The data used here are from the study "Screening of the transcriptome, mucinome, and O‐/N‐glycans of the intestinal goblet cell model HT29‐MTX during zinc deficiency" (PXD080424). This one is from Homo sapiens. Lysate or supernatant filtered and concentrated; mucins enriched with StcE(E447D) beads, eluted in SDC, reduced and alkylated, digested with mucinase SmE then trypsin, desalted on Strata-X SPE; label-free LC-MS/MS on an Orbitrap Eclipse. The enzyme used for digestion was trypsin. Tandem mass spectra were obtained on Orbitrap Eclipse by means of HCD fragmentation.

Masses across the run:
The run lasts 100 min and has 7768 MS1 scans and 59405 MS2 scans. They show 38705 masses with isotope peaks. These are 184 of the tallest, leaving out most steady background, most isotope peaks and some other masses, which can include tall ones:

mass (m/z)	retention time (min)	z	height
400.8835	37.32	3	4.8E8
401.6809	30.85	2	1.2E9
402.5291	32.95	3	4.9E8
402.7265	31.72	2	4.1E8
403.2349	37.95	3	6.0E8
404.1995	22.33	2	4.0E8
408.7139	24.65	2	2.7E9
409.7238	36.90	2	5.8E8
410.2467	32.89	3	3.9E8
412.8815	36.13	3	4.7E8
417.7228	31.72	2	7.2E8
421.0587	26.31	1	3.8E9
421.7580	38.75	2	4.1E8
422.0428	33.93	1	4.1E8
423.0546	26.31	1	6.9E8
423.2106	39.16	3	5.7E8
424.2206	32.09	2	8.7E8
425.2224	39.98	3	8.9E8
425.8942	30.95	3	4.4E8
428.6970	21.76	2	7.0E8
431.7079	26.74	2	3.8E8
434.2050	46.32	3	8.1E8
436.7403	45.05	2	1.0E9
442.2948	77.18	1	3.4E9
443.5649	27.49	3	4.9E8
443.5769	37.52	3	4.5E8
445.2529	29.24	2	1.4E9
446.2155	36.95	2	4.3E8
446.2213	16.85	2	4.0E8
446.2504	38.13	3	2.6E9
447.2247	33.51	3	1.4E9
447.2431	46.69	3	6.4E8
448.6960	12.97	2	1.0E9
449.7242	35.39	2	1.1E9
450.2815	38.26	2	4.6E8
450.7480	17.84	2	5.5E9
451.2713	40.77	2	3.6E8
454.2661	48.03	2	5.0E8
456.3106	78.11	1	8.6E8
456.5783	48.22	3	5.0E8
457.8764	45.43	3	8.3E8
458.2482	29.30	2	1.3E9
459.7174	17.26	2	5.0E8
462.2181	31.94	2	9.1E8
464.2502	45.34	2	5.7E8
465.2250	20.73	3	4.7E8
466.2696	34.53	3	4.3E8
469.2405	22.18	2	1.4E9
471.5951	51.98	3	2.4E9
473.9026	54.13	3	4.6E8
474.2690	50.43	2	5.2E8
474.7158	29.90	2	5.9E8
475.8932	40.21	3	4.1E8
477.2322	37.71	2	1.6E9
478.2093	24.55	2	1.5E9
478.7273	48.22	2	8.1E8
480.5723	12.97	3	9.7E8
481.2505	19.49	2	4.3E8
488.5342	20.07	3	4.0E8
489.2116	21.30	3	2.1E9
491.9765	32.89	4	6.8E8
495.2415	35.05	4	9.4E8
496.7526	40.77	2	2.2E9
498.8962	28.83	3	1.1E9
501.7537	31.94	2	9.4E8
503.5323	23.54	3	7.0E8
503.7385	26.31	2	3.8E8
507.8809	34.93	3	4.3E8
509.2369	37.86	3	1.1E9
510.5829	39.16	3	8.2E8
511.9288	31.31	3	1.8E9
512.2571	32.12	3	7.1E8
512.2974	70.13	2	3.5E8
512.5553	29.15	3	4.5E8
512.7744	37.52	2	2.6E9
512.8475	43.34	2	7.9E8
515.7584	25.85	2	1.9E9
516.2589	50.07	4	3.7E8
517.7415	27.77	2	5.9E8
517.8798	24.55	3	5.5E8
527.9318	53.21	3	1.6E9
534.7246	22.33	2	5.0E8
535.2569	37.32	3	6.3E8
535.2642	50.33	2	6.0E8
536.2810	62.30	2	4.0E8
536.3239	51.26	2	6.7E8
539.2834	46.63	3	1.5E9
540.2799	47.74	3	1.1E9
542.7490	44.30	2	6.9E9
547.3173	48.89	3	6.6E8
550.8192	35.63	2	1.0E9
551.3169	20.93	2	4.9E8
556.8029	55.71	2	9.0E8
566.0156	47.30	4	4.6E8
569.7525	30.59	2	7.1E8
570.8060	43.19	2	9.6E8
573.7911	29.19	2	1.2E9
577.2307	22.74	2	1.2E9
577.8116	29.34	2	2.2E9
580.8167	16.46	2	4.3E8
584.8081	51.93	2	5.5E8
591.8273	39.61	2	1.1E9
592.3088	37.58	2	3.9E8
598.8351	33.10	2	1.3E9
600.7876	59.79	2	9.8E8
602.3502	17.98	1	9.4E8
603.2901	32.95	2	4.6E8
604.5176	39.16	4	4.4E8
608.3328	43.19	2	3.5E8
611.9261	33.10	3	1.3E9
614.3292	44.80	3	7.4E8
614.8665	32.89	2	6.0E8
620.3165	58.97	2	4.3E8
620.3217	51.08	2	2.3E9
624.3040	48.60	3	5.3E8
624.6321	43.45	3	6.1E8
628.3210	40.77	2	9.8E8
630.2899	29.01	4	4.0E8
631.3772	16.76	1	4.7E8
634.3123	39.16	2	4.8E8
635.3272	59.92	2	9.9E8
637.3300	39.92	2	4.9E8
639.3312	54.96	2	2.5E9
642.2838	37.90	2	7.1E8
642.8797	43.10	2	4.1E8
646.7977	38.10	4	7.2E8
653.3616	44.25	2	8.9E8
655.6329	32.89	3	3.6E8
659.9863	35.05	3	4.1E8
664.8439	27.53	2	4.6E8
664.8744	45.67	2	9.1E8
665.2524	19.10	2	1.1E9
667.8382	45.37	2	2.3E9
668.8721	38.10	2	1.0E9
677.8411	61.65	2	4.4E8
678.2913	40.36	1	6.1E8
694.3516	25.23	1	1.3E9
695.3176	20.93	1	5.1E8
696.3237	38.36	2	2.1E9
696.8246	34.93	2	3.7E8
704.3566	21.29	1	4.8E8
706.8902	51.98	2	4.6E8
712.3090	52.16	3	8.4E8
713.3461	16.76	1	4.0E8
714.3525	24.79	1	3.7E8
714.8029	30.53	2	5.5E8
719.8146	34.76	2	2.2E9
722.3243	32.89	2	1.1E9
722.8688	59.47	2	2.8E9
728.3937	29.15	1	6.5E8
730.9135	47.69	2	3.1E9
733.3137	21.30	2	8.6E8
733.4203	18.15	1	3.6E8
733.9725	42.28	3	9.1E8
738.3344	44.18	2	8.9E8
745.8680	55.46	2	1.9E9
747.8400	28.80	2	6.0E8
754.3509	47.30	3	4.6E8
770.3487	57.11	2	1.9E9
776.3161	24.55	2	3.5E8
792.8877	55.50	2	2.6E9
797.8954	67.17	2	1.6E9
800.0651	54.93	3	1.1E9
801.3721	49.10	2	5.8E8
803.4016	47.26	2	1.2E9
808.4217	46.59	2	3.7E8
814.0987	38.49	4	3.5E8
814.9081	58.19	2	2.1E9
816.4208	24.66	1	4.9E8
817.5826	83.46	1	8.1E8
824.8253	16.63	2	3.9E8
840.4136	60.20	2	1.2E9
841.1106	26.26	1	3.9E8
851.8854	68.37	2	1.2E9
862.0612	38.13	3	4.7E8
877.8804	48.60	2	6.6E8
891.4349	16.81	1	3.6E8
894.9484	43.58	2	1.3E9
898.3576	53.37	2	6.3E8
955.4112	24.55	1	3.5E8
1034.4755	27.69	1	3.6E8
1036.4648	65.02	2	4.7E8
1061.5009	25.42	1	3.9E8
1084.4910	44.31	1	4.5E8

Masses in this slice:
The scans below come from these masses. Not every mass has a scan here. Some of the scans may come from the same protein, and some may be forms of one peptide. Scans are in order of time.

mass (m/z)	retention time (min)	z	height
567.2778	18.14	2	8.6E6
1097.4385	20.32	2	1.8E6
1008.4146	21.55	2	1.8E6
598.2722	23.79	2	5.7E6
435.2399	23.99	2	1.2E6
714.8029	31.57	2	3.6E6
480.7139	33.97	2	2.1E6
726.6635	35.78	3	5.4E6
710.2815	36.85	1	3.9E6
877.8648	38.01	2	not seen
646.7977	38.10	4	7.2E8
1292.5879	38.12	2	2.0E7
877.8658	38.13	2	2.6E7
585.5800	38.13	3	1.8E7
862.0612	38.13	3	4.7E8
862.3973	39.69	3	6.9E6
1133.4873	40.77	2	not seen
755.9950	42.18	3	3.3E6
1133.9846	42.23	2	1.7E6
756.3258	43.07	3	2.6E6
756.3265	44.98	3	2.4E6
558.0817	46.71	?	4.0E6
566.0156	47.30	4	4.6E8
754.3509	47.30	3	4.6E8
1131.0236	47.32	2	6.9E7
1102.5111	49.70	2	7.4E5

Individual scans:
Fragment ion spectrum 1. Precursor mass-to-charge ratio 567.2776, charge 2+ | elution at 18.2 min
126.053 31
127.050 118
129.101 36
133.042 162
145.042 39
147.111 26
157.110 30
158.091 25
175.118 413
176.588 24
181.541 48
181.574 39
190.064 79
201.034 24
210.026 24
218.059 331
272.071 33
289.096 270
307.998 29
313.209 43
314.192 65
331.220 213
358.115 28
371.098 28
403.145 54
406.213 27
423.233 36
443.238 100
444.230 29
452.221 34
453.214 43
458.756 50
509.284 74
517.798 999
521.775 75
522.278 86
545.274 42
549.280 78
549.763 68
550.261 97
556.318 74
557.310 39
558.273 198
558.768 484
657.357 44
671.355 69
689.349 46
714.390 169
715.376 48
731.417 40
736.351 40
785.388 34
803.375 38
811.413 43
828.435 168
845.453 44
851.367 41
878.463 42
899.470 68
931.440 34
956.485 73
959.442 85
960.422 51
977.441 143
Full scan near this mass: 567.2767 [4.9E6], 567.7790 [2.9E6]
Fragment ions: 133.04 is a1, 158.09 is y1-NH3, 175.12 is y1, 190.06 is a2, 218.06 is b2, 289.10 is b3, 313.21 is y2-H2O, 314.19 is y2-NH3, 331.22 is y2, 403.15 is b4, 423.23 is y7++, 443.24 is y3-NH3, 458.76 is y8++, 556.32 is y4-NH3, 558.27 is prec-H2O++, 558.77 is prec-NH3++, 657.36 is y5-NH3, 714.39 is y6-NH3, 731.42 is y6, 828.44 is y7-NH3, 845.45 is y7, 899.47 is y8-NH3, 931.44 is a9, 956.49 is y9-NH3, 959.44 is b9
Best match: C[Carbamidomethyl]GANGTIERR (0.98)

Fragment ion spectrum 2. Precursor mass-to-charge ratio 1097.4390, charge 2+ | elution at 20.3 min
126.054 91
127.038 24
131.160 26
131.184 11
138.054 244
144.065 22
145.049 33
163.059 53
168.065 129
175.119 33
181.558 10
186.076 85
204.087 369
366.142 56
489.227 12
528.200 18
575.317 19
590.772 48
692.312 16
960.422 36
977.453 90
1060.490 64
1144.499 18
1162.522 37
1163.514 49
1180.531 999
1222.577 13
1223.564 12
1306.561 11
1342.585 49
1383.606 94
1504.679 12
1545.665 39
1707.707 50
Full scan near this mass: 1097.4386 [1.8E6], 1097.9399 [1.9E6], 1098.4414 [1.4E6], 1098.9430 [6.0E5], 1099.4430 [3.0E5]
Fragment ions: 138.05 is HexNAc fragment, 144.07 is HexNAc fragment, 168.07 is HexNAc-2H2O, 175.12 is y1, 186.08 is HexNAc-H2O, 204.09 is HexNAc, 366.14 is HexHexNAc, 489.23 is Y0++, 528.20 is Hex2HexNAc, 575.32 is y5, 590.77 is Y1++, 692.31 is Y2++, 977.45 is Y0, 1180.53 is Y1, 1383.61 is Y2, 1545.67 is Y3, 1707.71 is Y4
Best match: C[Carbamidomethyl]GAN[Glycan:HexNAc2Hex5]GTIER (0.90)

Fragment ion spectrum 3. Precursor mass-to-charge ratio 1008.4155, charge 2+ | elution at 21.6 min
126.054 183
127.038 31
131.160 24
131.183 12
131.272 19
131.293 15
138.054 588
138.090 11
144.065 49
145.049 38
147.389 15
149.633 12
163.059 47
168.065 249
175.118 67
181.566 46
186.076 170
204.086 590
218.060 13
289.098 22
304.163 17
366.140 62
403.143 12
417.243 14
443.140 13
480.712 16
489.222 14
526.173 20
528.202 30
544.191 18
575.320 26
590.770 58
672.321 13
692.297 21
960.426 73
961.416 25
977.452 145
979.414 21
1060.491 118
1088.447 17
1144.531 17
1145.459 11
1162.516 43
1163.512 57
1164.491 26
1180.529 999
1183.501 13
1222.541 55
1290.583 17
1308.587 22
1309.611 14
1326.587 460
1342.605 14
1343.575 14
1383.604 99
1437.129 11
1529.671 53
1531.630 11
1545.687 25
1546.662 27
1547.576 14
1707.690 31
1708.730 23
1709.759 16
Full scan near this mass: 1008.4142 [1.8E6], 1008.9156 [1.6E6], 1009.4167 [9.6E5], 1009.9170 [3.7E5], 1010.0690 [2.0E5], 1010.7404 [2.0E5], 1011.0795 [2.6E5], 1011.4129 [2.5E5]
Fragment ions: 138.05 is HexNAc fragment, 144.07 is HexNAc fragment, 168.07 is HexNAc-2H2O, 175.12 is y1, 186.08 is HexNAc-H2O, 204.09 is HexNAc, 218.06 is b2, 289.10 is b3, 304.16 is y2, 366.14 is HexHexNAc, 403.14 is b4, 417.24 is y3, 443.14 is b5-NH3, 489.22 is Y0++, 528.20 is Hex2HexNAc, 544.19 is b6-NH3, 575.32 is y5, 590.77 is Y1++, 672.32 is y6-NH3, 692.30 is Y2++, 977.45 is Y0, 1180.53 is Y1, 1326.59 is Y1+Fuc, 1383.60 is Y2, 1529.67 is Y2+Fuc, 1545.69 is Y3, 1707.69 is Y4
Best match: C[Carbamidomethyl]GAN[Glycan:HexNAc2Hex3Fuc1]GTIER (0.90)

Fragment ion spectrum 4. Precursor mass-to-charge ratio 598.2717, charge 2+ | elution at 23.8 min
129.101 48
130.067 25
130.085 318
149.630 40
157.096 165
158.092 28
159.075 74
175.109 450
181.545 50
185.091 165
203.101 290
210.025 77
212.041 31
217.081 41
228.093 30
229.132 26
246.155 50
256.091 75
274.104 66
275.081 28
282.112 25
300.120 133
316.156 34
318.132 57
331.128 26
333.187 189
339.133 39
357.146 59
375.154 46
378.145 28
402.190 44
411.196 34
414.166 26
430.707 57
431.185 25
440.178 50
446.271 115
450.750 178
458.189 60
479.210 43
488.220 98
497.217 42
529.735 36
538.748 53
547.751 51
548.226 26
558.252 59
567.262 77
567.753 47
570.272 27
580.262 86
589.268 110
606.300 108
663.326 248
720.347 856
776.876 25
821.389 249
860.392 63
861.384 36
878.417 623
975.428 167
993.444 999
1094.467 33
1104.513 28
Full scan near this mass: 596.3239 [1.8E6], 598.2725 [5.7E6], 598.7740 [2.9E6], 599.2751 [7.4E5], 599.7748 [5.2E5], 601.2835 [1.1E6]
Fragment ions: 158.09 is y1-NH3, 159.08 is GT internal, 175.11 is a2, 185.09 is b2-H2O, 203.10 is b2, 217.08 is TD internal, 229.13 is y2-NH3, 246.16 is y2, 256.09 is TDG-H2O internal, 274.10 is TDG internal, 275.08 is GGC[Carbamidomethyl] internal, 300.12 is b3-H2O, 316.16 is y3-NH3, 318.13 is b3, 333.19 is y3, 357.15 is b4-H2O, 375.15 is b4, 402.19 is y8-H2O++, 411.20 is y8++, 430.71 is y9-H2O++, 446.27 is y4, 458.19 is b5-H2O, 488.22 is y10-H2O++, 497.22 is y10++, 538.75 is y11-H2O++, 547.75 is y11++, 589.27 is prec-H2O++, 606.30 is y5, 663.33 is y6, 720.35 is y7, 821.39 is y8, 860.39 is y9-H2O, 861.38 is y9-NH3, 878.42 is y9, 975.43 is y10-H2O, 993.44 is y10
Best match: TTDGTGGC[Carbamidomethyl]ISAR (0.99)

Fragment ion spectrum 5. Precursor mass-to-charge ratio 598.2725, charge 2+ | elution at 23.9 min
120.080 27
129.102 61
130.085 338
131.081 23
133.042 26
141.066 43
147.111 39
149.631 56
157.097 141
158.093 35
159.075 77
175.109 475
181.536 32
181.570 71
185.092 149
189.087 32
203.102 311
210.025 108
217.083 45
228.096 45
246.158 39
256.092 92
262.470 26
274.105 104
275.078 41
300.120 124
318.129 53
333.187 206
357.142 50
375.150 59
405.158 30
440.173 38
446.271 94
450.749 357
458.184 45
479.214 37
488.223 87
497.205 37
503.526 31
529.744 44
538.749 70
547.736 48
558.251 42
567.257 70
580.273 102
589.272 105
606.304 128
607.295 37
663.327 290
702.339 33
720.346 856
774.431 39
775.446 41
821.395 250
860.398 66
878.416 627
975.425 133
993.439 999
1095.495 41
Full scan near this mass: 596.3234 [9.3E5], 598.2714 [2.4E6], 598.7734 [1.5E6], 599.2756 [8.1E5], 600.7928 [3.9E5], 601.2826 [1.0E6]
Same precursor as scan 4 and at about the same time. Recurring here: scan 4's y3, y4, y5, y6, y7, y8, y9 and y10.
Fragment ions: 131.08 is GT-CO internal, 133.04 is immonium C(cam), 141.07 is GT-H2O internal, 158.09 is y1-NH3, 159.08 is GT internal, 175.11 is a2, 185.09 is b2-H2O, 189.09 is TD-CO internal, 203.10 is b2, 217.08 is TD internal, 246.16 is y2, 256.09 is TDG-H2O internal, 274.11 is TDG internal, 300.12 is b3-H2O, 318.13 is b3, 333.19 is y3, 357.14 is b4-H2O, 375.15 is b4, 446.27 is y4, 458.18 is b5-H2O, 488.22 is y10-H2O++, 538.75 is y11-H2O++, 589.27 is prec-H2O++, 606.30 is y5, 663.33 is y6, 702.34 is y7-H2O, 720.35 is y7, 821.40 is y8, 860.40 is y9-H2O, 878.42 is y9, 975.43 is y10-H2O, 993.44 is y10
Best match: TTDGTGGC[Carbamidomethyl]ISAR (0.99)

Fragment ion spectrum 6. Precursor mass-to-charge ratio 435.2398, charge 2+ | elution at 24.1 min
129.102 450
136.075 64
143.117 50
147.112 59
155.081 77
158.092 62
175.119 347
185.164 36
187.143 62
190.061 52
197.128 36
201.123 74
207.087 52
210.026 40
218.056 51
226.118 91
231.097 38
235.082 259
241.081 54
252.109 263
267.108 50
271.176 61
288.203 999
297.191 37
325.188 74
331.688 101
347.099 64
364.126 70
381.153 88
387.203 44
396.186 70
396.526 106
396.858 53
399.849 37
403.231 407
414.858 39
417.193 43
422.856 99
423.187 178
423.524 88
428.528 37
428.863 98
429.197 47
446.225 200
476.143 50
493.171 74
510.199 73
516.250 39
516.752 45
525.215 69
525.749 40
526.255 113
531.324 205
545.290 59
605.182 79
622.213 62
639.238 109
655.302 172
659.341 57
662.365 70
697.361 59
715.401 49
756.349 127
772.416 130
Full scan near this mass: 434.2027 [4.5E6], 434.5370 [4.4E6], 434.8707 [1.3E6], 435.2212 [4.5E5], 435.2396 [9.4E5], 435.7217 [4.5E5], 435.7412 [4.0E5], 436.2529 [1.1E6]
Fragment ions: 129.10 is y1-H2O, 147.11 is y1, 155.08 is b2, 226.12 is b3, 297.19 is a4, 325.19 is b4, 429.20 is y4-NH3, 446.23 is y4, 545.29 is y5, 715.40 is y7, 772.42 is y8
Best match: PGAVVPSDK (0.85); or anything else (0.15)

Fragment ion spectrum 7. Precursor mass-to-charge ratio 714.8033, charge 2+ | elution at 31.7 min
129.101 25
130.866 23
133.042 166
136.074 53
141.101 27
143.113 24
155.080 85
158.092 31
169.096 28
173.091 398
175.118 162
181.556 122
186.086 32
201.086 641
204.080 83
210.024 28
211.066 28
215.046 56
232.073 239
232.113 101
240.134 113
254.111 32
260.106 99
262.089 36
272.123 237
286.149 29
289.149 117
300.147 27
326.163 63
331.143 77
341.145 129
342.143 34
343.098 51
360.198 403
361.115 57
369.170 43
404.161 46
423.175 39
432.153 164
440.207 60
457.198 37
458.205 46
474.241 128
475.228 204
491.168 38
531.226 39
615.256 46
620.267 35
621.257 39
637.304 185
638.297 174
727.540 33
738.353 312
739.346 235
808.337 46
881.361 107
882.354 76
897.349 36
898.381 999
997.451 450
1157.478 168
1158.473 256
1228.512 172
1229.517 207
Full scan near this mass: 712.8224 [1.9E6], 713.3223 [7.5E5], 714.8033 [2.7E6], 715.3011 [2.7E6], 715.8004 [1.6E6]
Fragment ions: 133.04 is immonium C(cam), 136.07 is immonium Y, 158.09 is y1-NH3, 173.09 is a2, 175.12 is y1, 186.09 is GQ internal, 201.09 is b2, 204.08 is AC[Carbamidomethyl]-CO internal, 232.07 is AC[Carbamidomethyl] internal, 232.11 is C[Carbamidomethyl]V-CO internal, 254.11 is b3-H2O, 260.11 is C[Carbamidomethyl]V internal, 272.12 is b3, 286.15 is y2-NH3, 331.14 is AC[Carbamidomethyl]V internal, 360.20 is y3, 361.12 is EAC[Carbamidomethyl] internal, 404.16 is a4, 432.15 is b4, 474.24 is y4, 531.23 is b5, 637.30 is y5, 738.35 is y6, 881.36 is y7-NH3, 898.38 is y7, 997.45 is y8, 1157.48 is y9, 1228.51 is y10, 1229.52 is y10 M+1
Best match: AEAC[Carbamidomethyl]VC[Carbamidomethyl]TYNGQR (0.99)

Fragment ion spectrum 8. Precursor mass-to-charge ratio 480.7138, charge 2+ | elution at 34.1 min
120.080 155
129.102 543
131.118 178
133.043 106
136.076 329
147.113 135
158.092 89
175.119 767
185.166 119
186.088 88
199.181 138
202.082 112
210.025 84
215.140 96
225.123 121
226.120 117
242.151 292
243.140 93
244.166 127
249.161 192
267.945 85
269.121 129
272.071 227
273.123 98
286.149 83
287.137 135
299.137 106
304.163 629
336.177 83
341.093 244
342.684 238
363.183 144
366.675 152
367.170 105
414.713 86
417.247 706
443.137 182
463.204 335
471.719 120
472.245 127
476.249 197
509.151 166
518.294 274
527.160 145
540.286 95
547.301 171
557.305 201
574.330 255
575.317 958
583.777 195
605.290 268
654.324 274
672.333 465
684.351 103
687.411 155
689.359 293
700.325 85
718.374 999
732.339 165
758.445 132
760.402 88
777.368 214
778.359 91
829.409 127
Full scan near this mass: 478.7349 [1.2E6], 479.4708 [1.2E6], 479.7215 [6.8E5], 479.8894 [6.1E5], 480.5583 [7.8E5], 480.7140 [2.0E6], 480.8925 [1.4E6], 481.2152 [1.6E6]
Fragment ions: 158.09 is y1-NH3, 175.12 is y1, 272.07 is b3, 273.12 is NGT internal, 286.15 is y2-H2O, 287.14 is y2-NH3, 304.16 is y2, 336.18 is y6-H2O++, 417.25 is y3, 443.14 is b5, 518.29 is y4, 527.16 is b6-NH3, 557.31 is y5-H2O, 575.32 is y5, 672.33 is y6-NH3, 689.36 is y6, 760.40 is y7
Best match: C[Pyro-carbamidomethyl]GANGTIER (0.75); or anything else (0.25)

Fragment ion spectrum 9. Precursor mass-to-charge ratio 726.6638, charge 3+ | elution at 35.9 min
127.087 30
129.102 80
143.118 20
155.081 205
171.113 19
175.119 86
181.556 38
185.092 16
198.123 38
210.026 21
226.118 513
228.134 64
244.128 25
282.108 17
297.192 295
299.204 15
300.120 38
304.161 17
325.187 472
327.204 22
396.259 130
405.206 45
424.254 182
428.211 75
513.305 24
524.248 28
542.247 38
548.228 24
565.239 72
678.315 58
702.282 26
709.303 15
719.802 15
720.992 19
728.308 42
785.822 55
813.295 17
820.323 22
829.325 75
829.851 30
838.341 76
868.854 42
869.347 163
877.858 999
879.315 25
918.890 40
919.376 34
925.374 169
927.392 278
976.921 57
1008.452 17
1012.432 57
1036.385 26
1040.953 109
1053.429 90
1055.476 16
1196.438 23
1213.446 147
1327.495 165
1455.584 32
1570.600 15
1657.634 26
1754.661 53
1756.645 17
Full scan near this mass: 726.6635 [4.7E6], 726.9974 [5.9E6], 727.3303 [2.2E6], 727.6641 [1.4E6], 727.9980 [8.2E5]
Relative to scan 6, this peptide measures about 1308.50 Da heavier. Recurring here: scan 6's b2, b3 and b4.
Fragment ions: 127.09 is a2, 143.12 is AV-CO internal, 155.08 is b2, 171.11 is AV internal, 175.12 is y1, 185.09 is PS internal, 198.12 is a3, 226.12 is b3, 228.13 is GAV internal, 244.13 is DK internal, 297.19 is a4, 304.16 is y2, 325.19 is b4, 396.26 is a5, 405.21 is y3, 424.25 is b5, 428.21 is PSDK internal, 565.24 is y4, 678.32 is y5, 702.28 is PSDKNC[Carbamidomethyl] internal, 719.80 is y11-NH3++, 720.99 is prec-NH3+++, 728.31 is y11++, 785.82 is y12++, 820.32 is y13-H2O++, 829.33 is y13++, 838.34 is y6, 868.85 is y14-H2O++, 869.35 is y14-NH3++, 877.86 is y14++, 918.89 is y15-NH3++, 925.37 is y7, 927.39 is y15++, 976.92 is y16++, 1012.43 is y17++, 1040.95 is y18++, 1053.43 is y8, 1196.44 is y9-NH3, 1213.45 is y9, 1327.50 is y10, 1455.58 is y11, 1570.60 is y12, 1657.63 is y13
Best match: PGAVVPSDKNC[Carbamidomethyl]QSC[Carbamidomethyl]LC[Carbamidomethyl]TER (0.99)

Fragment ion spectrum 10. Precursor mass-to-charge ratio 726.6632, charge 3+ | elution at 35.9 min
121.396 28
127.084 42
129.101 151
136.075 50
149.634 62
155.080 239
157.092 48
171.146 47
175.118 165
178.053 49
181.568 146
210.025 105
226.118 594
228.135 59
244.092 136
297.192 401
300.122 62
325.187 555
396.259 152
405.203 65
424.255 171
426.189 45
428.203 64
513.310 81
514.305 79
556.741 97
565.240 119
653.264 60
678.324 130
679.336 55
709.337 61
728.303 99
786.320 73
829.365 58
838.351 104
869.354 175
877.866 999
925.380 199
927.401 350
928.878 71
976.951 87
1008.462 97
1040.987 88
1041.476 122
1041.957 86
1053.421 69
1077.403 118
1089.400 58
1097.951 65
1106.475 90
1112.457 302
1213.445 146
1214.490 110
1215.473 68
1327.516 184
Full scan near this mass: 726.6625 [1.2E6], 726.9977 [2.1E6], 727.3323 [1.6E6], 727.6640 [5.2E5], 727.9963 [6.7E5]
Same precursor as scan 9 and at about the same time. The peaks in common include that scan's y4, y5, y6, y7, y10, y11++, y14++ and y15++.
Fragment ions: 127.08 is a2, 155.08 is b2, 175.12 is y1, 226.12 is b3, 228.14 is GAV internal, 297.19 is a4, 325.19 is b4, 396.26 is a5, 405.20 is y3, 424.26 is b5, 565.24 is y4, 678.32 is y5, 728.30 is y11++, 838.35 is y6, 869.35 is y14-NH3++, 877.87 is y14++, 925.38 is y7, 927.40 is y15++, 1327.52 is y10
Best match: PGAVVPSDKNC[Carbamidomethyl]QSC[Carbamidomethyl]LC[Carbamidomethyl]TER (0.99)

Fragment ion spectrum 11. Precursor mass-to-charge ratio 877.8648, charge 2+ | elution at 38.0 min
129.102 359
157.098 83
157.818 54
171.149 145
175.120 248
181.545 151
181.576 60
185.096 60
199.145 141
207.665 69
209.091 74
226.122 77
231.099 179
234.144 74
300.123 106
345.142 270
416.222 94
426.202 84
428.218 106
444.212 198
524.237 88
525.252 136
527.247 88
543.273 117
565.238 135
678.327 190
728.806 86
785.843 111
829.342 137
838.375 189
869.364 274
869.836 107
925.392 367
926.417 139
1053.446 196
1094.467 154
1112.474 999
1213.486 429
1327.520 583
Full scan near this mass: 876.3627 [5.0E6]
Against scan 10, this peptide measures about 423.25 Da lighter. The peaks in common include that scan's y1, y4, y5, y7 and y10.
Fragment ions: 157.10 is a2, 175.12 is y1, 185.10 is b2, 231.10 is TE internal, 300.12 is b3, 428.22 is b4, 565.24 is y4, 678.33 is y5, 785.84 is y12++, 829.34 is y13++, 838.38 is y6, 869.36 is prec-NH3++, 925.39 is y7, 1053.45 is y8, 1213.49 is y9, 1327.52 is y10
Best match: PSDKNC[Carbamidomethyl]QSC[Carbamidomethyl]LC[Carbamidomethyl]TER (0.99)

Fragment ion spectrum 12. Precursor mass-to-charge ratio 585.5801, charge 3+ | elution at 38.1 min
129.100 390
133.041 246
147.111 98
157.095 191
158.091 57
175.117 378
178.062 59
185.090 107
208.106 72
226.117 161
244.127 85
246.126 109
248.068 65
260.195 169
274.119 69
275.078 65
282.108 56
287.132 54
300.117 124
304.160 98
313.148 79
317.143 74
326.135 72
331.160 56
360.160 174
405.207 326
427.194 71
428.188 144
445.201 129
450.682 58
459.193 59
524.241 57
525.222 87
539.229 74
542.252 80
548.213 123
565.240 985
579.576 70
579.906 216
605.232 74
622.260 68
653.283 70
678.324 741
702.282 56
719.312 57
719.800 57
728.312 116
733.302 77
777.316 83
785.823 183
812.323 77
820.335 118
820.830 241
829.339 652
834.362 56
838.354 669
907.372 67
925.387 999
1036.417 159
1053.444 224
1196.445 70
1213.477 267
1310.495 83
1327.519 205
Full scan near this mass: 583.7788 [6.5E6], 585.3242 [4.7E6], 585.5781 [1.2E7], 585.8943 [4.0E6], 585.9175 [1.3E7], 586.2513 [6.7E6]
The same neutral mass as scan 11, at another charge and at about the same time. Recurring here: that scan's y1, y4, y5, y7, y8, y9, y10 and y13++.
Fragment ions: 157.10 is a2, 158.09 is y1-NH3, 175.12 is y1, 185.09 is b2, 244.13 is DK internal, 248.07 is SC[Carbamidomethyl] internal, 274.12 is y4-H2O++, 275.08 is NC[Carbamidomethyl] internal, 282.11 is b3-H2O, 287.13 is y2-NH3, 300.12 is b3, 304.16 is y2, 313.15 is SDK-H2O internal, 331.16 is SDK internal, 405.21 is y3, 445.20 is SDKN internal, 450.68 is b8-NH3++, 459.19 is b8++, 524.24 is b5-H2O, 542.25 is b5, 548.21 is y4-NH3, 565.24 is y4, 579.58 is prec-H2O+++, 579.91 is prec-NH3+++, 678.32 is y5, 702.28 is b6, 719.31 is y11-H2O++, 719.80 is y11-NH3++, 728.31 is y11++, 777.32 is y12-NH3++, 785.82 is y12++, 820.34 is y6-H2O, 820.83 is y13-NH3++, 829.34 is y13++, 838.35 is y6, 907.37 is y7-H2O, 925.39 is y7, 1036.42 is y8-NH3, 1053.44 is y8, 1196.45 is y9-NH3, 1213.48 is y9, 1310.50 is y10-NH3, 1327.52 is y10
Best match: PSDKNC[Carbamidomethyl]QSC[Carbamidomethyl]LC[Carbamidomethyl]TER (0.99)

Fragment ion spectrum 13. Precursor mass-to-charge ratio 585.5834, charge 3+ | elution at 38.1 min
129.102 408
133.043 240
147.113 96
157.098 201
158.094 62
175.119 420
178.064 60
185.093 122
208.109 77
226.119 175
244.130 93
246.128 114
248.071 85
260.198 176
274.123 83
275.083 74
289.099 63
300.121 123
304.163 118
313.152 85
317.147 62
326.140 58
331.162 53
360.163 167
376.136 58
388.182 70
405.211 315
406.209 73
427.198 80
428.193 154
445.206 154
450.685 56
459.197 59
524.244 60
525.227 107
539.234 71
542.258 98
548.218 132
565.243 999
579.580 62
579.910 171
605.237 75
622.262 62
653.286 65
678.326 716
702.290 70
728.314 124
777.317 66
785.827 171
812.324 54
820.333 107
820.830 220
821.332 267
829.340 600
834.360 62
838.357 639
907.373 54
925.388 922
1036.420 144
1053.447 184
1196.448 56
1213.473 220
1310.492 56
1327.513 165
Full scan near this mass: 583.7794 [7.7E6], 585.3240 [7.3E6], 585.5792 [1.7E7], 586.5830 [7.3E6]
Same precursor as scan 12 and at about the same time. Recurring here: that scan's y6, y7, y8, y9, y10, y11++, y12++ and y13++.
Fragment ions: 133.04 is immonium C(cam), 157.10 is a2, 158.09 is y1-NH3, 175.12 is y1, 185.09 is b2, 244.13 is DK internal, 248.07 is SC[Carbamidomethyl] internal, 274.12 is y4-H2O++, 275.08 is NC[Carbamidomethyl] internal, 289.10 is C[Carbamidomethyl]Q internal, 300.12 is b3, 304.16 is y2, 313.15 is SDK-H2O internal, 331.16 is SDK internal, 388.18 is y3-NH3, 405.21 is y3, 445.21 is SDKN internal, 450.69 is b8-NH3++, 459.20 is b8++, 524.24 is b5-H2O, 525.23 is b5-NH3, 542.26 is b5, 548.22 is y4-NH3, 565.24 is y4, 579.58 is prec-H2O+++, 579.91 is prec-NH3+++, 678.33 is y5, 702.29 is b6, 728.31 is y11++, 777.32 is y12-NH3++, 785.83 is y12++, 820.83 is y13-NH3++, 821.33 is y6-NH3, 829.34 is y13++, 838.36 is y6, 907.37 is y7-H2O, 925.39 is y7, 1036.42 is y8-NH3, 1053.45 is y8, 1196.45 is y9-NH3, 1213.47 is y9, 1310.49 is y10-NH3, 1327.51 is y10
Best match: PSDKNC[Carbamidomethyl]QSC[Carbamidomethyl]LC[Carbamidomethyl]TER (0.90)

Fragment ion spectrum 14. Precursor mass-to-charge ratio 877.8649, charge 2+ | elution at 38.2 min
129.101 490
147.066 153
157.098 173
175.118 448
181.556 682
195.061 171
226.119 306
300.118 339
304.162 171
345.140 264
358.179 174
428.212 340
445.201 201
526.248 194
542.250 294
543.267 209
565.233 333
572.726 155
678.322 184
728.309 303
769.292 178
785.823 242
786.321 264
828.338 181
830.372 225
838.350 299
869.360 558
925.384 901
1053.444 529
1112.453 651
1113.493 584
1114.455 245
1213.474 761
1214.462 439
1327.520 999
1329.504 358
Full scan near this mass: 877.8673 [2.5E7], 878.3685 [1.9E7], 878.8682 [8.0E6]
Same precursor as scan 11 and at about the same time. The peaks in common include that scan's b4, y1, y4, y5, y7, y8, y9 and y10.
Fragment ions: 157.10 is a2, 175.12 is y1, 300.12 is b3, 304.16 is y2, 428.21 is b4, 445.20 is SDKN internal, 542.25 is b5, 565.23 is y4, 678.32 is y5, 728.31 is y11++, 785.82 is y12++, 786.32 is y12++ M+1, 838.35 is y6, 925.38 is y7, 1053.44 is y8, 1213.47 is y9, 1327.52 is y10
Best match: PSDKNC[Carbamidomethyl]QSC[Carbamidomethyl]LC[Carbamidomethyl]TER (0.99)

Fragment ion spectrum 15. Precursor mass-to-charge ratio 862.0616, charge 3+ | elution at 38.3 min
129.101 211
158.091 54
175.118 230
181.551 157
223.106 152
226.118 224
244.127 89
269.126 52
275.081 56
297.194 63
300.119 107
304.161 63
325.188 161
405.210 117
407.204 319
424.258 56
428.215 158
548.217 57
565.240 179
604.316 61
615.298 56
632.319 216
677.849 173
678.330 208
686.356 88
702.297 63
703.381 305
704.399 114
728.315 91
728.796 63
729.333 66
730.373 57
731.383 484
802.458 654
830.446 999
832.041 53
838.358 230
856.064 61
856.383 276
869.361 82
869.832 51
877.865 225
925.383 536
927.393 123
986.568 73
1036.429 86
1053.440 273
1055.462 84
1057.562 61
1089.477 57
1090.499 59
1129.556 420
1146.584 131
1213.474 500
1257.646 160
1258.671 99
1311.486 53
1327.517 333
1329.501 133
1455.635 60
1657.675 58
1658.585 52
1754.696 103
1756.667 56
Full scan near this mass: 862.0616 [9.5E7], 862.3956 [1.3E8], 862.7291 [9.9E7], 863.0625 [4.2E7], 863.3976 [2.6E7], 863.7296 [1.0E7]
Relative to scan 9, the neutral mass is about 406.19 Da heavier. The peaks in common include scan 9's y5, y6, y7, y8, y10, y11++, y14++ and y15++. Shifted by that mass: scan 9's b3 to 632.32 (b6 here), b4 to 731.38 (b7 here), b5 to 830.45 (b8 here).
Fragment ions: 158.09 is y1-NH3, 175.12 is y1, 223.11 is a2, 226.12 is PGA internal, 244.13 is DK internal, 275.08 is NC[Carbamidomethyl] internal, 300.12 is PSD internal, 304.16 is y2, 325.19 is PGAV internal, 405.21 is y3, 407.20 is b3, 424.26 is PGAVV internal, 428.22 is PSDK internal, 548.22 is y4-NH3, 565.24 is y4, 604.32 is a6, 615.30 is b6-NH3, 632.32 is b6, 677.85 is b13-NH3++, 678.33 is y5, 686.36 is b13++, 728.32 is y11++, 731.38 is b7, 802.46 is a8, 830.45 is b8, 838.36 is y6, 856.06 is prec-H2O+++, 856.38 is prec-NH3+++, 869.36 is y14-NH3++, 877.87 is y14++, 925.38 is y7, 927.39 is y15++, 1036.43 is y8-NH3, 1053.44 is y8, 1089.48 is y19++, 1090.50 is b19++, 1129.56 is b11, 1213.47 is y9, 1257.65 is b12, 1327.52 is y10, 1455.64 is y11, 1657.68 is y13, 1754.70 is y14
Best match: SYRPGAVVPSDKNC[Carbamidomethyl]QSC[Carbamidomethyl]LC[Carbamidomethyl]TER (0.99)

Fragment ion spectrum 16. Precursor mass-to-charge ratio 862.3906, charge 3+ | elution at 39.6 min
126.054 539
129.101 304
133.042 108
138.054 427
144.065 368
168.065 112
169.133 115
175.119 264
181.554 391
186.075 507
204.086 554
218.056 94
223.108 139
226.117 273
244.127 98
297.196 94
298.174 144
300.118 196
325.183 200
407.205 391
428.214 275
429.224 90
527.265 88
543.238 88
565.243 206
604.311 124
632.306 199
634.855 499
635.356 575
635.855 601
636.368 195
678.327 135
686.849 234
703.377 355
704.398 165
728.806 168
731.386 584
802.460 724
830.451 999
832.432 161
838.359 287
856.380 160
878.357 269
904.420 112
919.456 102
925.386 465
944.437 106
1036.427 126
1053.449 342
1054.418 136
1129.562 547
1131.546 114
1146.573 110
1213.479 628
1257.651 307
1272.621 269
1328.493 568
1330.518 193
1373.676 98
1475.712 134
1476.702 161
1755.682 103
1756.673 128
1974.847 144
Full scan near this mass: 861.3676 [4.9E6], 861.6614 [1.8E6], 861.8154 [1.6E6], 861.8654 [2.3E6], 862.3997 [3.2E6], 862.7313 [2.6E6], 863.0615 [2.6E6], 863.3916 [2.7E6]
Relative to scan 15, the neutral mass is about 0.99 Da heavier. Recurring here: scan 15's b12, y1, y4, y5, y6, y7, y8 and y9. Shifted by that mass, divided by the ion's charge: that scan's b13++ to 686.85, y10 to 1328.49, y11++ to 728.81, y14 to 1755.68, y14++ to 878.36.
Fragment ions: 133.04 is immonium C(cam), 175.12 is y1, 223.11 is a2, 226.12 is PGA internal, 244.13 is DK internal, 300.12 is PSD internal, 407.21 is b3, 428.21 is PSDK internal, 543.24 is PSDKN[Deamidated] internal, 565.24 is y4, 632.31 is b6, 678.33 is y5, 686.85 is b13++, 728.81 is y11++, 731.39 is b7, 802.46 is a8, 830.45 is b8, 838.36 is y6, 856.38 is prec-H2O+++, 878.36 is y14++, 925.39 is y7, 1036.43 is y8-NH3, 1053.45 is y8, 1129.56 is b11, 1213.48 is y9, 1257.65 is b12, 1328.49 is y10, 1755.68 is y14, 1756.67 is y14 M+1
Best match: SYRPGAVVPSDKN[Deamidated]C[Carbamidomethyl]QSC[Carbamidomethyl]LC[Carbamidomethyl]TER (0.99)

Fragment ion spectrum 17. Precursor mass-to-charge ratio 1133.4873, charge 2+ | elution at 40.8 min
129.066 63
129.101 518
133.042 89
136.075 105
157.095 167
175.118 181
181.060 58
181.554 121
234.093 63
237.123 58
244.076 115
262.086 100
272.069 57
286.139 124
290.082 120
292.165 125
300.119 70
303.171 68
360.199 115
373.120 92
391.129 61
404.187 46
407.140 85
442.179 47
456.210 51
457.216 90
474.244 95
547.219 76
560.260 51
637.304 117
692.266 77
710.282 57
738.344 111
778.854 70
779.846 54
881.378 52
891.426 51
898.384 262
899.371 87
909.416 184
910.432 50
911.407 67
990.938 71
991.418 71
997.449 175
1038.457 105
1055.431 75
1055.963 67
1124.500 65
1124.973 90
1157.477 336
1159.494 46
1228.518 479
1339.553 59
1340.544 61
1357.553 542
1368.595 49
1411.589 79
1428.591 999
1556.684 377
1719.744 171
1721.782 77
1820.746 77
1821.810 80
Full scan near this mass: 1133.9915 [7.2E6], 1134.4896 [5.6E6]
Against scan 7, this peptide measures about 837.37 Da heavier. The peaks in common include scan 7's y3, y4, y5, y6, y7, y8, y9 and y10. Shifted by that mass: scan 7's b2 to 1038.46 (b9 here), b5 to 1368.60 (b12 here).
Fragment ions: 129.10 is a2, 133.04 is immonium C(cam), 136.08 is immonium Y, 157.10 is b2, 175.12 is y1, 234.09 is C[Carbamidomethyl]T-CO internal, 244.08 is C[Carbamidomethyl]T-H2O internal, 262.09 is C[Carbamidomethyl]T internal, 272.07 is EC[Carbamidomethyl]-H2O internal, 286.14 is b3, 290.08 is EC[Carbamidomethyl] internal, 292.17 is YK internal, 360.20 is y3, 373.12 is EC[Carbamidomethyl]T-H2O internal, 391.13 is EC[Carbamidomethyl]T internal, 457.22 is y4-NH3, 474.24 is y4, 547.22 is b5, 637.30 is y5, 692.27 is b6-H2O, 710.28 is b6, 738.34 is y6, 778.85 is y13++, 898.38 is y7, 909.42 is b8, 990.94 is y16++, 997.45 is y8, 1038.46 is b9, 1055.43 is y17++, 1124.50 is prec-H2O++, 1124.97 is prec-NH3++, 1157.48 is y9, 1228.52 is y10, 1339.55 is y11-H2O, 1340.54 is y11-NH3, 1357.55 is y11, 1368.60 is b12, 1411.59 is y12-NH3, 1428.59 is y12, 1556.68 is y13, 1719.74 is y14
Best match: GVEC[Carbamidomethyl]TYKAEAC[Carbamidomethyl]VC[Carbamidomethyl]TYNGQR (0.99)

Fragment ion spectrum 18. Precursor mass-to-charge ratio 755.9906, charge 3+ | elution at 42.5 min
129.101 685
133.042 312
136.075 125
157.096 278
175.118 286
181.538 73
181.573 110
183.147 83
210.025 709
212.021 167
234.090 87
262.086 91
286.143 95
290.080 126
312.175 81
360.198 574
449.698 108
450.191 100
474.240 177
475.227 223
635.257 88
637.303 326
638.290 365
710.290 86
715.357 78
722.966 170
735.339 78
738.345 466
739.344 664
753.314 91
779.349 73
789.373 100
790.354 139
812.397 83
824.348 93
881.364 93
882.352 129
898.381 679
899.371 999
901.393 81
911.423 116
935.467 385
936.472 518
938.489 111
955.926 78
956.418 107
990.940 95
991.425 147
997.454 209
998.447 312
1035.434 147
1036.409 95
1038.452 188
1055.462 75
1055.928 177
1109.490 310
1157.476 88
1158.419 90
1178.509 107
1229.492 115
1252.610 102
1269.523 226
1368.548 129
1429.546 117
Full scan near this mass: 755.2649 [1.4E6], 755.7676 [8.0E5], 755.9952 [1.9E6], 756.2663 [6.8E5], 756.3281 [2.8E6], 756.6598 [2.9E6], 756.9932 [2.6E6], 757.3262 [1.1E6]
The same neutral mass as scan 17, at another charge, but 2 min later. Shared peaks include that scan's y3, y4, y5, y6, y7, y8, y9 and y16++.
Fragment ions: 129.10 is a2, 133.04 is immonium C(cam), 136.08 is immonium Y, 157.10 is b2, 175.12 is y1, 286.14 is b3, 360.20 is y3, 449.70 is y7++, 474.24 is y4, 635.26 is b11++, 637.30 is y5, 710.29 is b6, 738.35 is y6, 881.36 is y7-NH3, 898.38 is y7, 990.94 is y16++, 997.45 is y8, 1038.45 is b9, 1055.46 is y17++, 1109.49 is b10, 1157.48 is y9, 1269.52 is b11
Best match: GVEC[Carbamidomethyl]TYKAEAC[Carbamidomethyl]VC[Carbamidomethyl]TYNGQR (0.90)

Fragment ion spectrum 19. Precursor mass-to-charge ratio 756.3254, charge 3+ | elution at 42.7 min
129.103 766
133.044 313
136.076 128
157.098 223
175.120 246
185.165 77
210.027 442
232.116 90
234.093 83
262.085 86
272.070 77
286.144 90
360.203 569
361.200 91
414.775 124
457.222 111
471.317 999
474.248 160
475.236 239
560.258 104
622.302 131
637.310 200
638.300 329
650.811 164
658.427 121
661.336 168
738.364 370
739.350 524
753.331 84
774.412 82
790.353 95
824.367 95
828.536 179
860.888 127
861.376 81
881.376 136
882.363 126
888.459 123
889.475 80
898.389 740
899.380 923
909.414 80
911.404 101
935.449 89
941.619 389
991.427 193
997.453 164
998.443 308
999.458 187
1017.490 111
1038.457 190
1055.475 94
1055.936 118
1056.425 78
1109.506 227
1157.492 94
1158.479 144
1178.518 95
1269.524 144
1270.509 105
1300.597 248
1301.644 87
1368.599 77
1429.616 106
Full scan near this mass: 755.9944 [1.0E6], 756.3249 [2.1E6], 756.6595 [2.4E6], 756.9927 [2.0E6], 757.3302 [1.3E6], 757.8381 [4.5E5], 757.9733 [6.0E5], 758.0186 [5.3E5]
Against scan 17, the neutral mass is about 0.99 Da heavier. Recurring here: that scan's b2, b3, b8, b9, b12, y1 and y3. Shifted by that mass: that scan's y4 to 475.24, y5 to 638.30, y6 to 739.35, y7 to 899.38, y8 to 998.44.
Fragment ions: 129.10 is a2, 133.04 is immonium C(cam), 136.08 is immonium Y, 157.10 is b2, 175.12 is y1, 234.09 is C[Carbamidomethyl]T-CO internal, 262.09 is C[Carbamidomethyl]T internal, 286.14 is b3, 360.20 is y3, 457.22 is y4-H2O, 475.24 is y4, 638.30 is y5, 739.35 is y6, 860.89 is y14++, 881.38 is y7-H2O, 882.36 is y7-NH3, 899.38 is y7, 909.41 is b8, 911.40 is y15++, 991.43 is y16++, 998.44 is y8, 1038.46 is b9, 1055.94 is y17++, 1109.51 is b10, 1158.48 is y9, 1269.52 is b11, 1368.60 is b12, 1429.62 is y12
Best match: GVEC[Carbamidomethyl]TYKAEAC[Carbamidomethyl]VC[Carbamidomethyl]TYN[Deamidated]GQR (0.80); or anything else (0.20)

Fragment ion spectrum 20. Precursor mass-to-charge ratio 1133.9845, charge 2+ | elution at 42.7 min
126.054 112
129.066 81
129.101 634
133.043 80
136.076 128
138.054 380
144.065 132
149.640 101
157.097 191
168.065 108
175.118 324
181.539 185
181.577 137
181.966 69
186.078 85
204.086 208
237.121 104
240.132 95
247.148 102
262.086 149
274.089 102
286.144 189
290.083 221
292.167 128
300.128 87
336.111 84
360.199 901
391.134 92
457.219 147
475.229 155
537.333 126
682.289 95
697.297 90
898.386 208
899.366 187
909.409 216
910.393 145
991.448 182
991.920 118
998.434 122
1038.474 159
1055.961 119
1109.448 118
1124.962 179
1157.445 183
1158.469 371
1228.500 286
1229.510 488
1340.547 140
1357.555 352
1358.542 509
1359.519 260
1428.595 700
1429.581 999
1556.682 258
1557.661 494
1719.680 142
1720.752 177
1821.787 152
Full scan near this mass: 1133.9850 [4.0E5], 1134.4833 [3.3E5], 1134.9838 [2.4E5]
Compared with scan 17, the neutral mass is about 0.99 Da heavier. The peaks in common include scan 17's b2, b3, b8, b9, y1 and y3. Shifted by that mass: scan 17's y4 to 475.23, y7 to 899.37, y8 to 998.43, y9 to 1158.47, y10 to 1229.51.
Fragment ions: 129.10 is a2, 133.04 is immonium C(cam), 136.08 is immonium Y, 157.10 is b2, 175.12 is y1, 262.09 is C[Carbamidomethyl]T internal, 286.14 is b3, 292.17 is YK internal, 360.20 is y3, 475.23 is y4, 899.37 is y7, 909.41 is b8, 998.43 is y8, 1038.47 is b9, 1124.96 is prec-H2O++, 1158.47 is y9, 1229.51 is y10, 1340.55 is y11-H2O, 1358.54 is y11, 1429.58 is y12, 1557.66 is y13, 1720.75 is y14, 1821.79 is y15
Best match: GVEC[Carbamidomethyl]TYKAEAC[Carbamidomethyl]VC[Carbamidomethyl]TYN[Deamidated]GQR (0.98)

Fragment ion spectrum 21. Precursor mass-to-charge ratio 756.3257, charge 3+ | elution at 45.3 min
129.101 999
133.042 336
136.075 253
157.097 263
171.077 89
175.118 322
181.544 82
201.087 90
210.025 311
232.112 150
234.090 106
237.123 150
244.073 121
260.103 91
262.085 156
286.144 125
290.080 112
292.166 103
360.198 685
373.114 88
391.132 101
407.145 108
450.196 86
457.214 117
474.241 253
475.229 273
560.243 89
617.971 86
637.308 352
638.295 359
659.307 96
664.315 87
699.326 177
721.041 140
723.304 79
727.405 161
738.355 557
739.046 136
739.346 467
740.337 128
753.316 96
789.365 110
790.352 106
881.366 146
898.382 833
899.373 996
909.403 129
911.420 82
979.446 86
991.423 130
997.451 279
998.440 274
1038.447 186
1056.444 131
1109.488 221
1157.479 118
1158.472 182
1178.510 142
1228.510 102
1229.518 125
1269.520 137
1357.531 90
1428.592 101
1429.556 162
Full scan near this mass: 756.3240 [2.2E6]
The same neutral mass as scan 20, in a different charge state, but 3 min later. The peaks in common include that scan's y1, y3, y4, y7, y8, y9, y10 and y12.
Fragment ions: 129.10 is a2, 133.04 is immonium C(cam), 136.08 is immonium Y, 157.10 is b2, 175.12 is y1, 201.09 is AE internal, 234.09 is C[Carbamidomethyl]T-CO internal, 262.09 is C[Carbamidomethyl]T internal, 286.14 is b3, 290.08 is EC[Carbamidomethyl] internal, 292.17 is YK internal, 360.20 is y3, 391.13 is EC[Carbamidomethyl]T internal, 450.20 is y7++, 457.21 is y4-H2O, 475.23 is y4, 638.30 is y5, 739.35 is y6, 881.37 is y7-H2O, 899.37 is y7, 909.40 is b8, 991.42 is y16++, 998.44 is y8, 1038.45 is b9, 1109.49 is b10, 1158.47 is y9, 1229.52 is y10, 1269.52 is b11, 1429.56 is y12
Best match: GVEC[Carbamidomethyl]TYKAEAC[Carbamidomethyl]VC[Carbamidomethyl]TYN[Deamidated]GQR (0.85); or GVEC[Carbamidomethyl]TYKAEAC[Carbamidomethyl]VC[Carbamidomethyl]TYNGQR at M+1 (0.05)

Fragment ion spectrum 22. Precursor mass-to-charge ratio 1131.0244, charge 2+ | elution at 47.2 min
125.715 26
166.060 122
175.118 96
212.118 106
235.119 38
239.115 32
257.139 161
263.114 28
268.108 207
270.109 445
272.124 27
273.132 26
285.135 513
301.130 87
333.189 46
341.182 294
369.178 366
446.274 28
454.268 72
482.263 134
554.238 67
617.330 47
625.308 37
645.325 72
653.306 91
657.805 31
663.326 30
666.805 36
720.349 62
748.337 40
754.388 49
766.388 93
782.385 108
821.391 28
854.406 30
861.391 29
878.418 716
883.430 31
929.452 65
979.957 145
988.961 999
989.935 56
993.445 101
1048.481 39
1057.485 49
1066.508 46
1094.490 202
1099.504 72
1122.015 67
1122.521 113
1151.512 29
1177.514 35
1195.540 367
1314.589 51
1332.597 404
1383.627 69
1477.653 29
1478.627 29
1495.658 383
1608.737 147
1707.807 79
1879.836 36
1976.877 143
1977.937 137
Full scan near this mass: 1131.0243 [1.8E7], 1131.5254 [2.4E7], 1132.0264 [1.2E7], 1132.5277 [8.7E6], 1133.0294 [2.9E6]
Against scan 5, the neutral mass is about 1065.50 Da heavier. The peaks in common include that scan's y3, y4, y6, y7, y8, y9 and y10. Shifted by that mass: that scan's b3 to 1383.63 (b12 here).
Fragment ions: 175.12 is y1, 235.12 is HP internal, 239.12 is HT internal, 257.14 is a2, 270.11 is PGD internal, 272.12 is GDV internal, 273.13 is YH-CO internal, 285.14 is b2, 301.13 is YH internal, 333.19 is y3, 369.18 is PGDV internal, 446.27 is y4, 482.26 is PGDVI internal, 554.24 is b5, 625.31 is a6, 645.33 is y6-H2O, 653.31 is b6, 657.81 is y13-H2O++, 663.33 is y6, 666.81 is y13++, 720.35 is y7, 748.34 is y14++, 766.39 is b7, 821.39 is y8, 854.41 is y16++, 861.39 is y9-NH3, 878.42 is y9, 929.45 is b8, 979.96 is y19-H2O++, 988.96 is y19++, 993.45 is y10, 1057.49 is y20++, 1066.51 is b9, 1094.49 is y11, 1122.02 is prec-H2O++, 1122.52 is prec-NH3++, 1177.51 is y12-H2O, 1195.54 is y12, 1314.59 is y13-H2O, 1332.60 is y13, 1383.63 is b12, 1477.65 is y14-H2O, 1478.63 is y14-NH3, 1495.66 is y14, 1608.74 is y15, 1707.81 is y16, 1879.84 is y18
Best match: FHPGDVIYHTTDGTGGC[Carbamidomethyl]ISAR (0.99)

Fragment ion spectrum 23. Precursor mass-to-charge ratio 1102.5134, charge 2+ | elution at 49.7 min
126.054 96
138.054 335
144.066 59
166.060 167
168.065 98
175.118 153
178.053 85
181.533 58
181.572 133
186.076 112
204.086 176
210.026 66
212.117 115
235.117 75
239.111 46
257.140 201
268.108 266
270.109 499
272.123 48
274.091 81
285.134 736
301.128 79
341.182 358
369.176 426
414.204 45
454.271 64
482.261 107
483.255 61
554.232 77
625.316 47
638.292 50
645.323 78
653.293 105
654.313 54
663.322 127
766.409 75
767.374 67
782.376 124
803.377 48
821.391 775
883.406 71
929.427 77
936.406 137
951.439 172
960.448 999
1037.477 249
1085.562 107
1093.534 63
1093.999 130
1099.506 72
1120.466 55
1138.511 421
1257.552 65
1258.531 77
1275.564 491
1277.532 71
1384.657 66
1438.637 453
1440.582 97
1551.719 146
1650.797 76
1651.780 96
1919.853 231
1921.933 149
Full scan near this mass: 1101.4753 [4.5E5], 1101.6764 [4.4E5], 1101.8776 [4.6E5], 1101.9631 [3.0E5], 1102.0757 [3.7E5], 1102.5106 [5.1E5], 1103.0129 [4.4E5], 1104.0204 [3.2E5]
Compared with scan 22, the neutral mass is about 57.02 Da lighter. The peaks in common include that scan's b2, b5, b6 and y1. Moved by the same mass: that scan's y7 to 663.32, y9 to 821.39, y10 to 936.41, y11 to 1037.48, y12 to 1138.51.
Fragment ions: 175.12 is y1, 235.12 is HP internal, 239.11 is HT internal, 257.14 is a2, 270.11 is PGD internal, 272.12 is GDV internal, 285.13 is b2, 301.13 is YH internal, 369.18 is PGDV internal, 482.26 is PGDVI internal, 554.23 is b5, 638.29 is y13++, 645.32 is y7-H2O, 653.29 is b6, 663.32 is y7, 767.37 is y15-H2O++, 803.38 is y9-H2O, 821.39 is y9, 883.41 is y17++, 936.41 is y10, 951.44 is y19-H2O++, 960.45 is y19++, 1037.48 is y11, 1094.00 is prec-NH3++, 1138.51 is y12, 1257.55 is y13-H2O, 1258.53 is y13-NH3, 1275.56 is y13, 1438.64 is y14, 1551.72 is y15, 1650.80 is y16
Best match: FHPGDVIYHTTDGTGGCISAR (0.99)

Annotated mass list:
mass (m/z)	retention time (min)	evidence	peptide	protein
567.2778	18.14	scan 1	C[Carbamidomethyl]GANGTIERR	MUC5AC
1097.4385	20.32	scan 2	C[Carbamidomethyl]GAN[Glycan:HexNAc2Hex5]GTIER	MUC5AC
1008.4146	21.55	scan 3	C[Carbamidomethyl]GAN[Glycan:HexNAc2Hex3Fuc1]GTIER	MUC5AC
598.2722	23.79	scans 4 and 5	TTDGTGGC[Carbamidomethyl]ISAR	MUC5AC
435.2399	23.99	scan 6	PGAVVPSDK	MUC5AC
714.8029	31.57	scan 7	AEAC[Carbamidomethyl]VC[Carbamidomethyl]TYNGQR	MUC5AC
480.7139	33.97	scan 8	C[Pyro-carbamidomethyl]GANGTIER (uncertain)	MUC5AC, if the peptide is right
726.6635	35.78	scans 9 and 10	PGAVVPSDKNC[Carbamidomethyl]QSC[Carbamidomethyl]LC[Carbamidomethyl]TER	MUC5AC
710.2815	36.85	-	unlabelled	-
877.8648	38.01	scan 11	PSDKNC[Carbamidomethyl]QSC[Carbamidomethyl]LC[Carbamidomethyl]TER	MUC5AC
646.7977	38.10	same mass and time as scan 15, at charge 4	SYRPGAVVPSDKNC[Carbamidomethyl]QSC[Carbamidomethyl]LC[Carbamidomethyl]TER	MUC5AC
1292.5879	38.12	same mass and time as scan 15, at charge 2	SYRPGAVVPSDKNC[Carbamidomethyl]QSC[Carbamidomethyl]LC[Carbamidomethyl]TER	MUC5AC
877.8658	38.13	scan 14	PSDKNC[Carbamidomethyl]QSC[Carbamidomethyl]LC[Carbamidomethyl]TER	MUC5AC
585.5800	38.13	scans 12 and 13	PSDKNC[Carbamidomethyl]QSC[Carbamidomethyl]LC[Carbamidomethyl]TER	MUC5AC
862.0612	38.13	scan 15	SYRPGAVVPSDKNC[Carbamidomethyl]QSC[Carbamidomethyl]LC[Carbamidomethyl]TER	MUC5AC
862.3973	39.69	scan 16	SYRPGAVVPSDKN[Deamidated]C[Carbamidomethyl]QSC[Carbamidomethyl]LC[Carbamidomethyl]TER	MUC5AC
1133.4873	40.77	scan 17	GVEC[Carbamidomethyl]TYKAEAC[Carbamidomethyl]VC[Carbamidomethyl]TYNGQR	MUC5AC
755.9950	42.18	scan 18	GVEC[Carbamidomethyl]TYKAEAC[Carbamidomethyl]VC[Carbamidomethyl]TYNGQR	MUC5AC
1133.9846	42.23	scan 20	GVEC[Carbamidomethyl]TYKAEAC[Carbamidomethyl]VC[Carbamidomethyl]TYN[Deamidated]GQR	MUC5AC
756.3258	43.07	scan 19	GVEC[Carbamidomethyl]TYKAEAC[Carbamidomethyl]VC[Carbamidomethyl]TYN[Deamidated]GQR (uncertain)	MUC5AC, if the peptide is right
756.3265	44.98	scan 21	GVEC[Carbamidomethyl]TYKAEAC[Carbamidomethyl]VC[Carbamidomethyl]TYN[Deamidated]GQR	MUC5AC
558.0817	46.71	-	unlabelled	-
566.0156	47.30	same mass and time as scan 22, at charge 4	FHPGDVIYHTTDGTGGC[Carbamidomethyl]ISAR	MUC5AC
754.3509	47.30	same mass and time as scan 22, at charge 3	FHPGDVIYHTTDGTGGC[Carbamidomethyl]ISAR	MUC5AC
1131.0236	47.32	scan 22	FHPGDVIYHTTDGTGGC[Carbamidomethyl]ISAR	MUC5AC
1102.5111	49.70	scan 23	FHPGDVIYHTTDGTGGCISAR	MUC5AC

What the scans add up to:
- Scans 1, 2, 3, 4, 5, 6, 7, 9, 10, 11, 12, 13, 14, 15, 16, 17, 18, 20, 21, 22 and 23: 10 peptides of Mucin-5AC (MUC5AC, P98088). These scans cover residues 1243-1314 of its 5654 residues. Scans 8 and 19 may belong here too.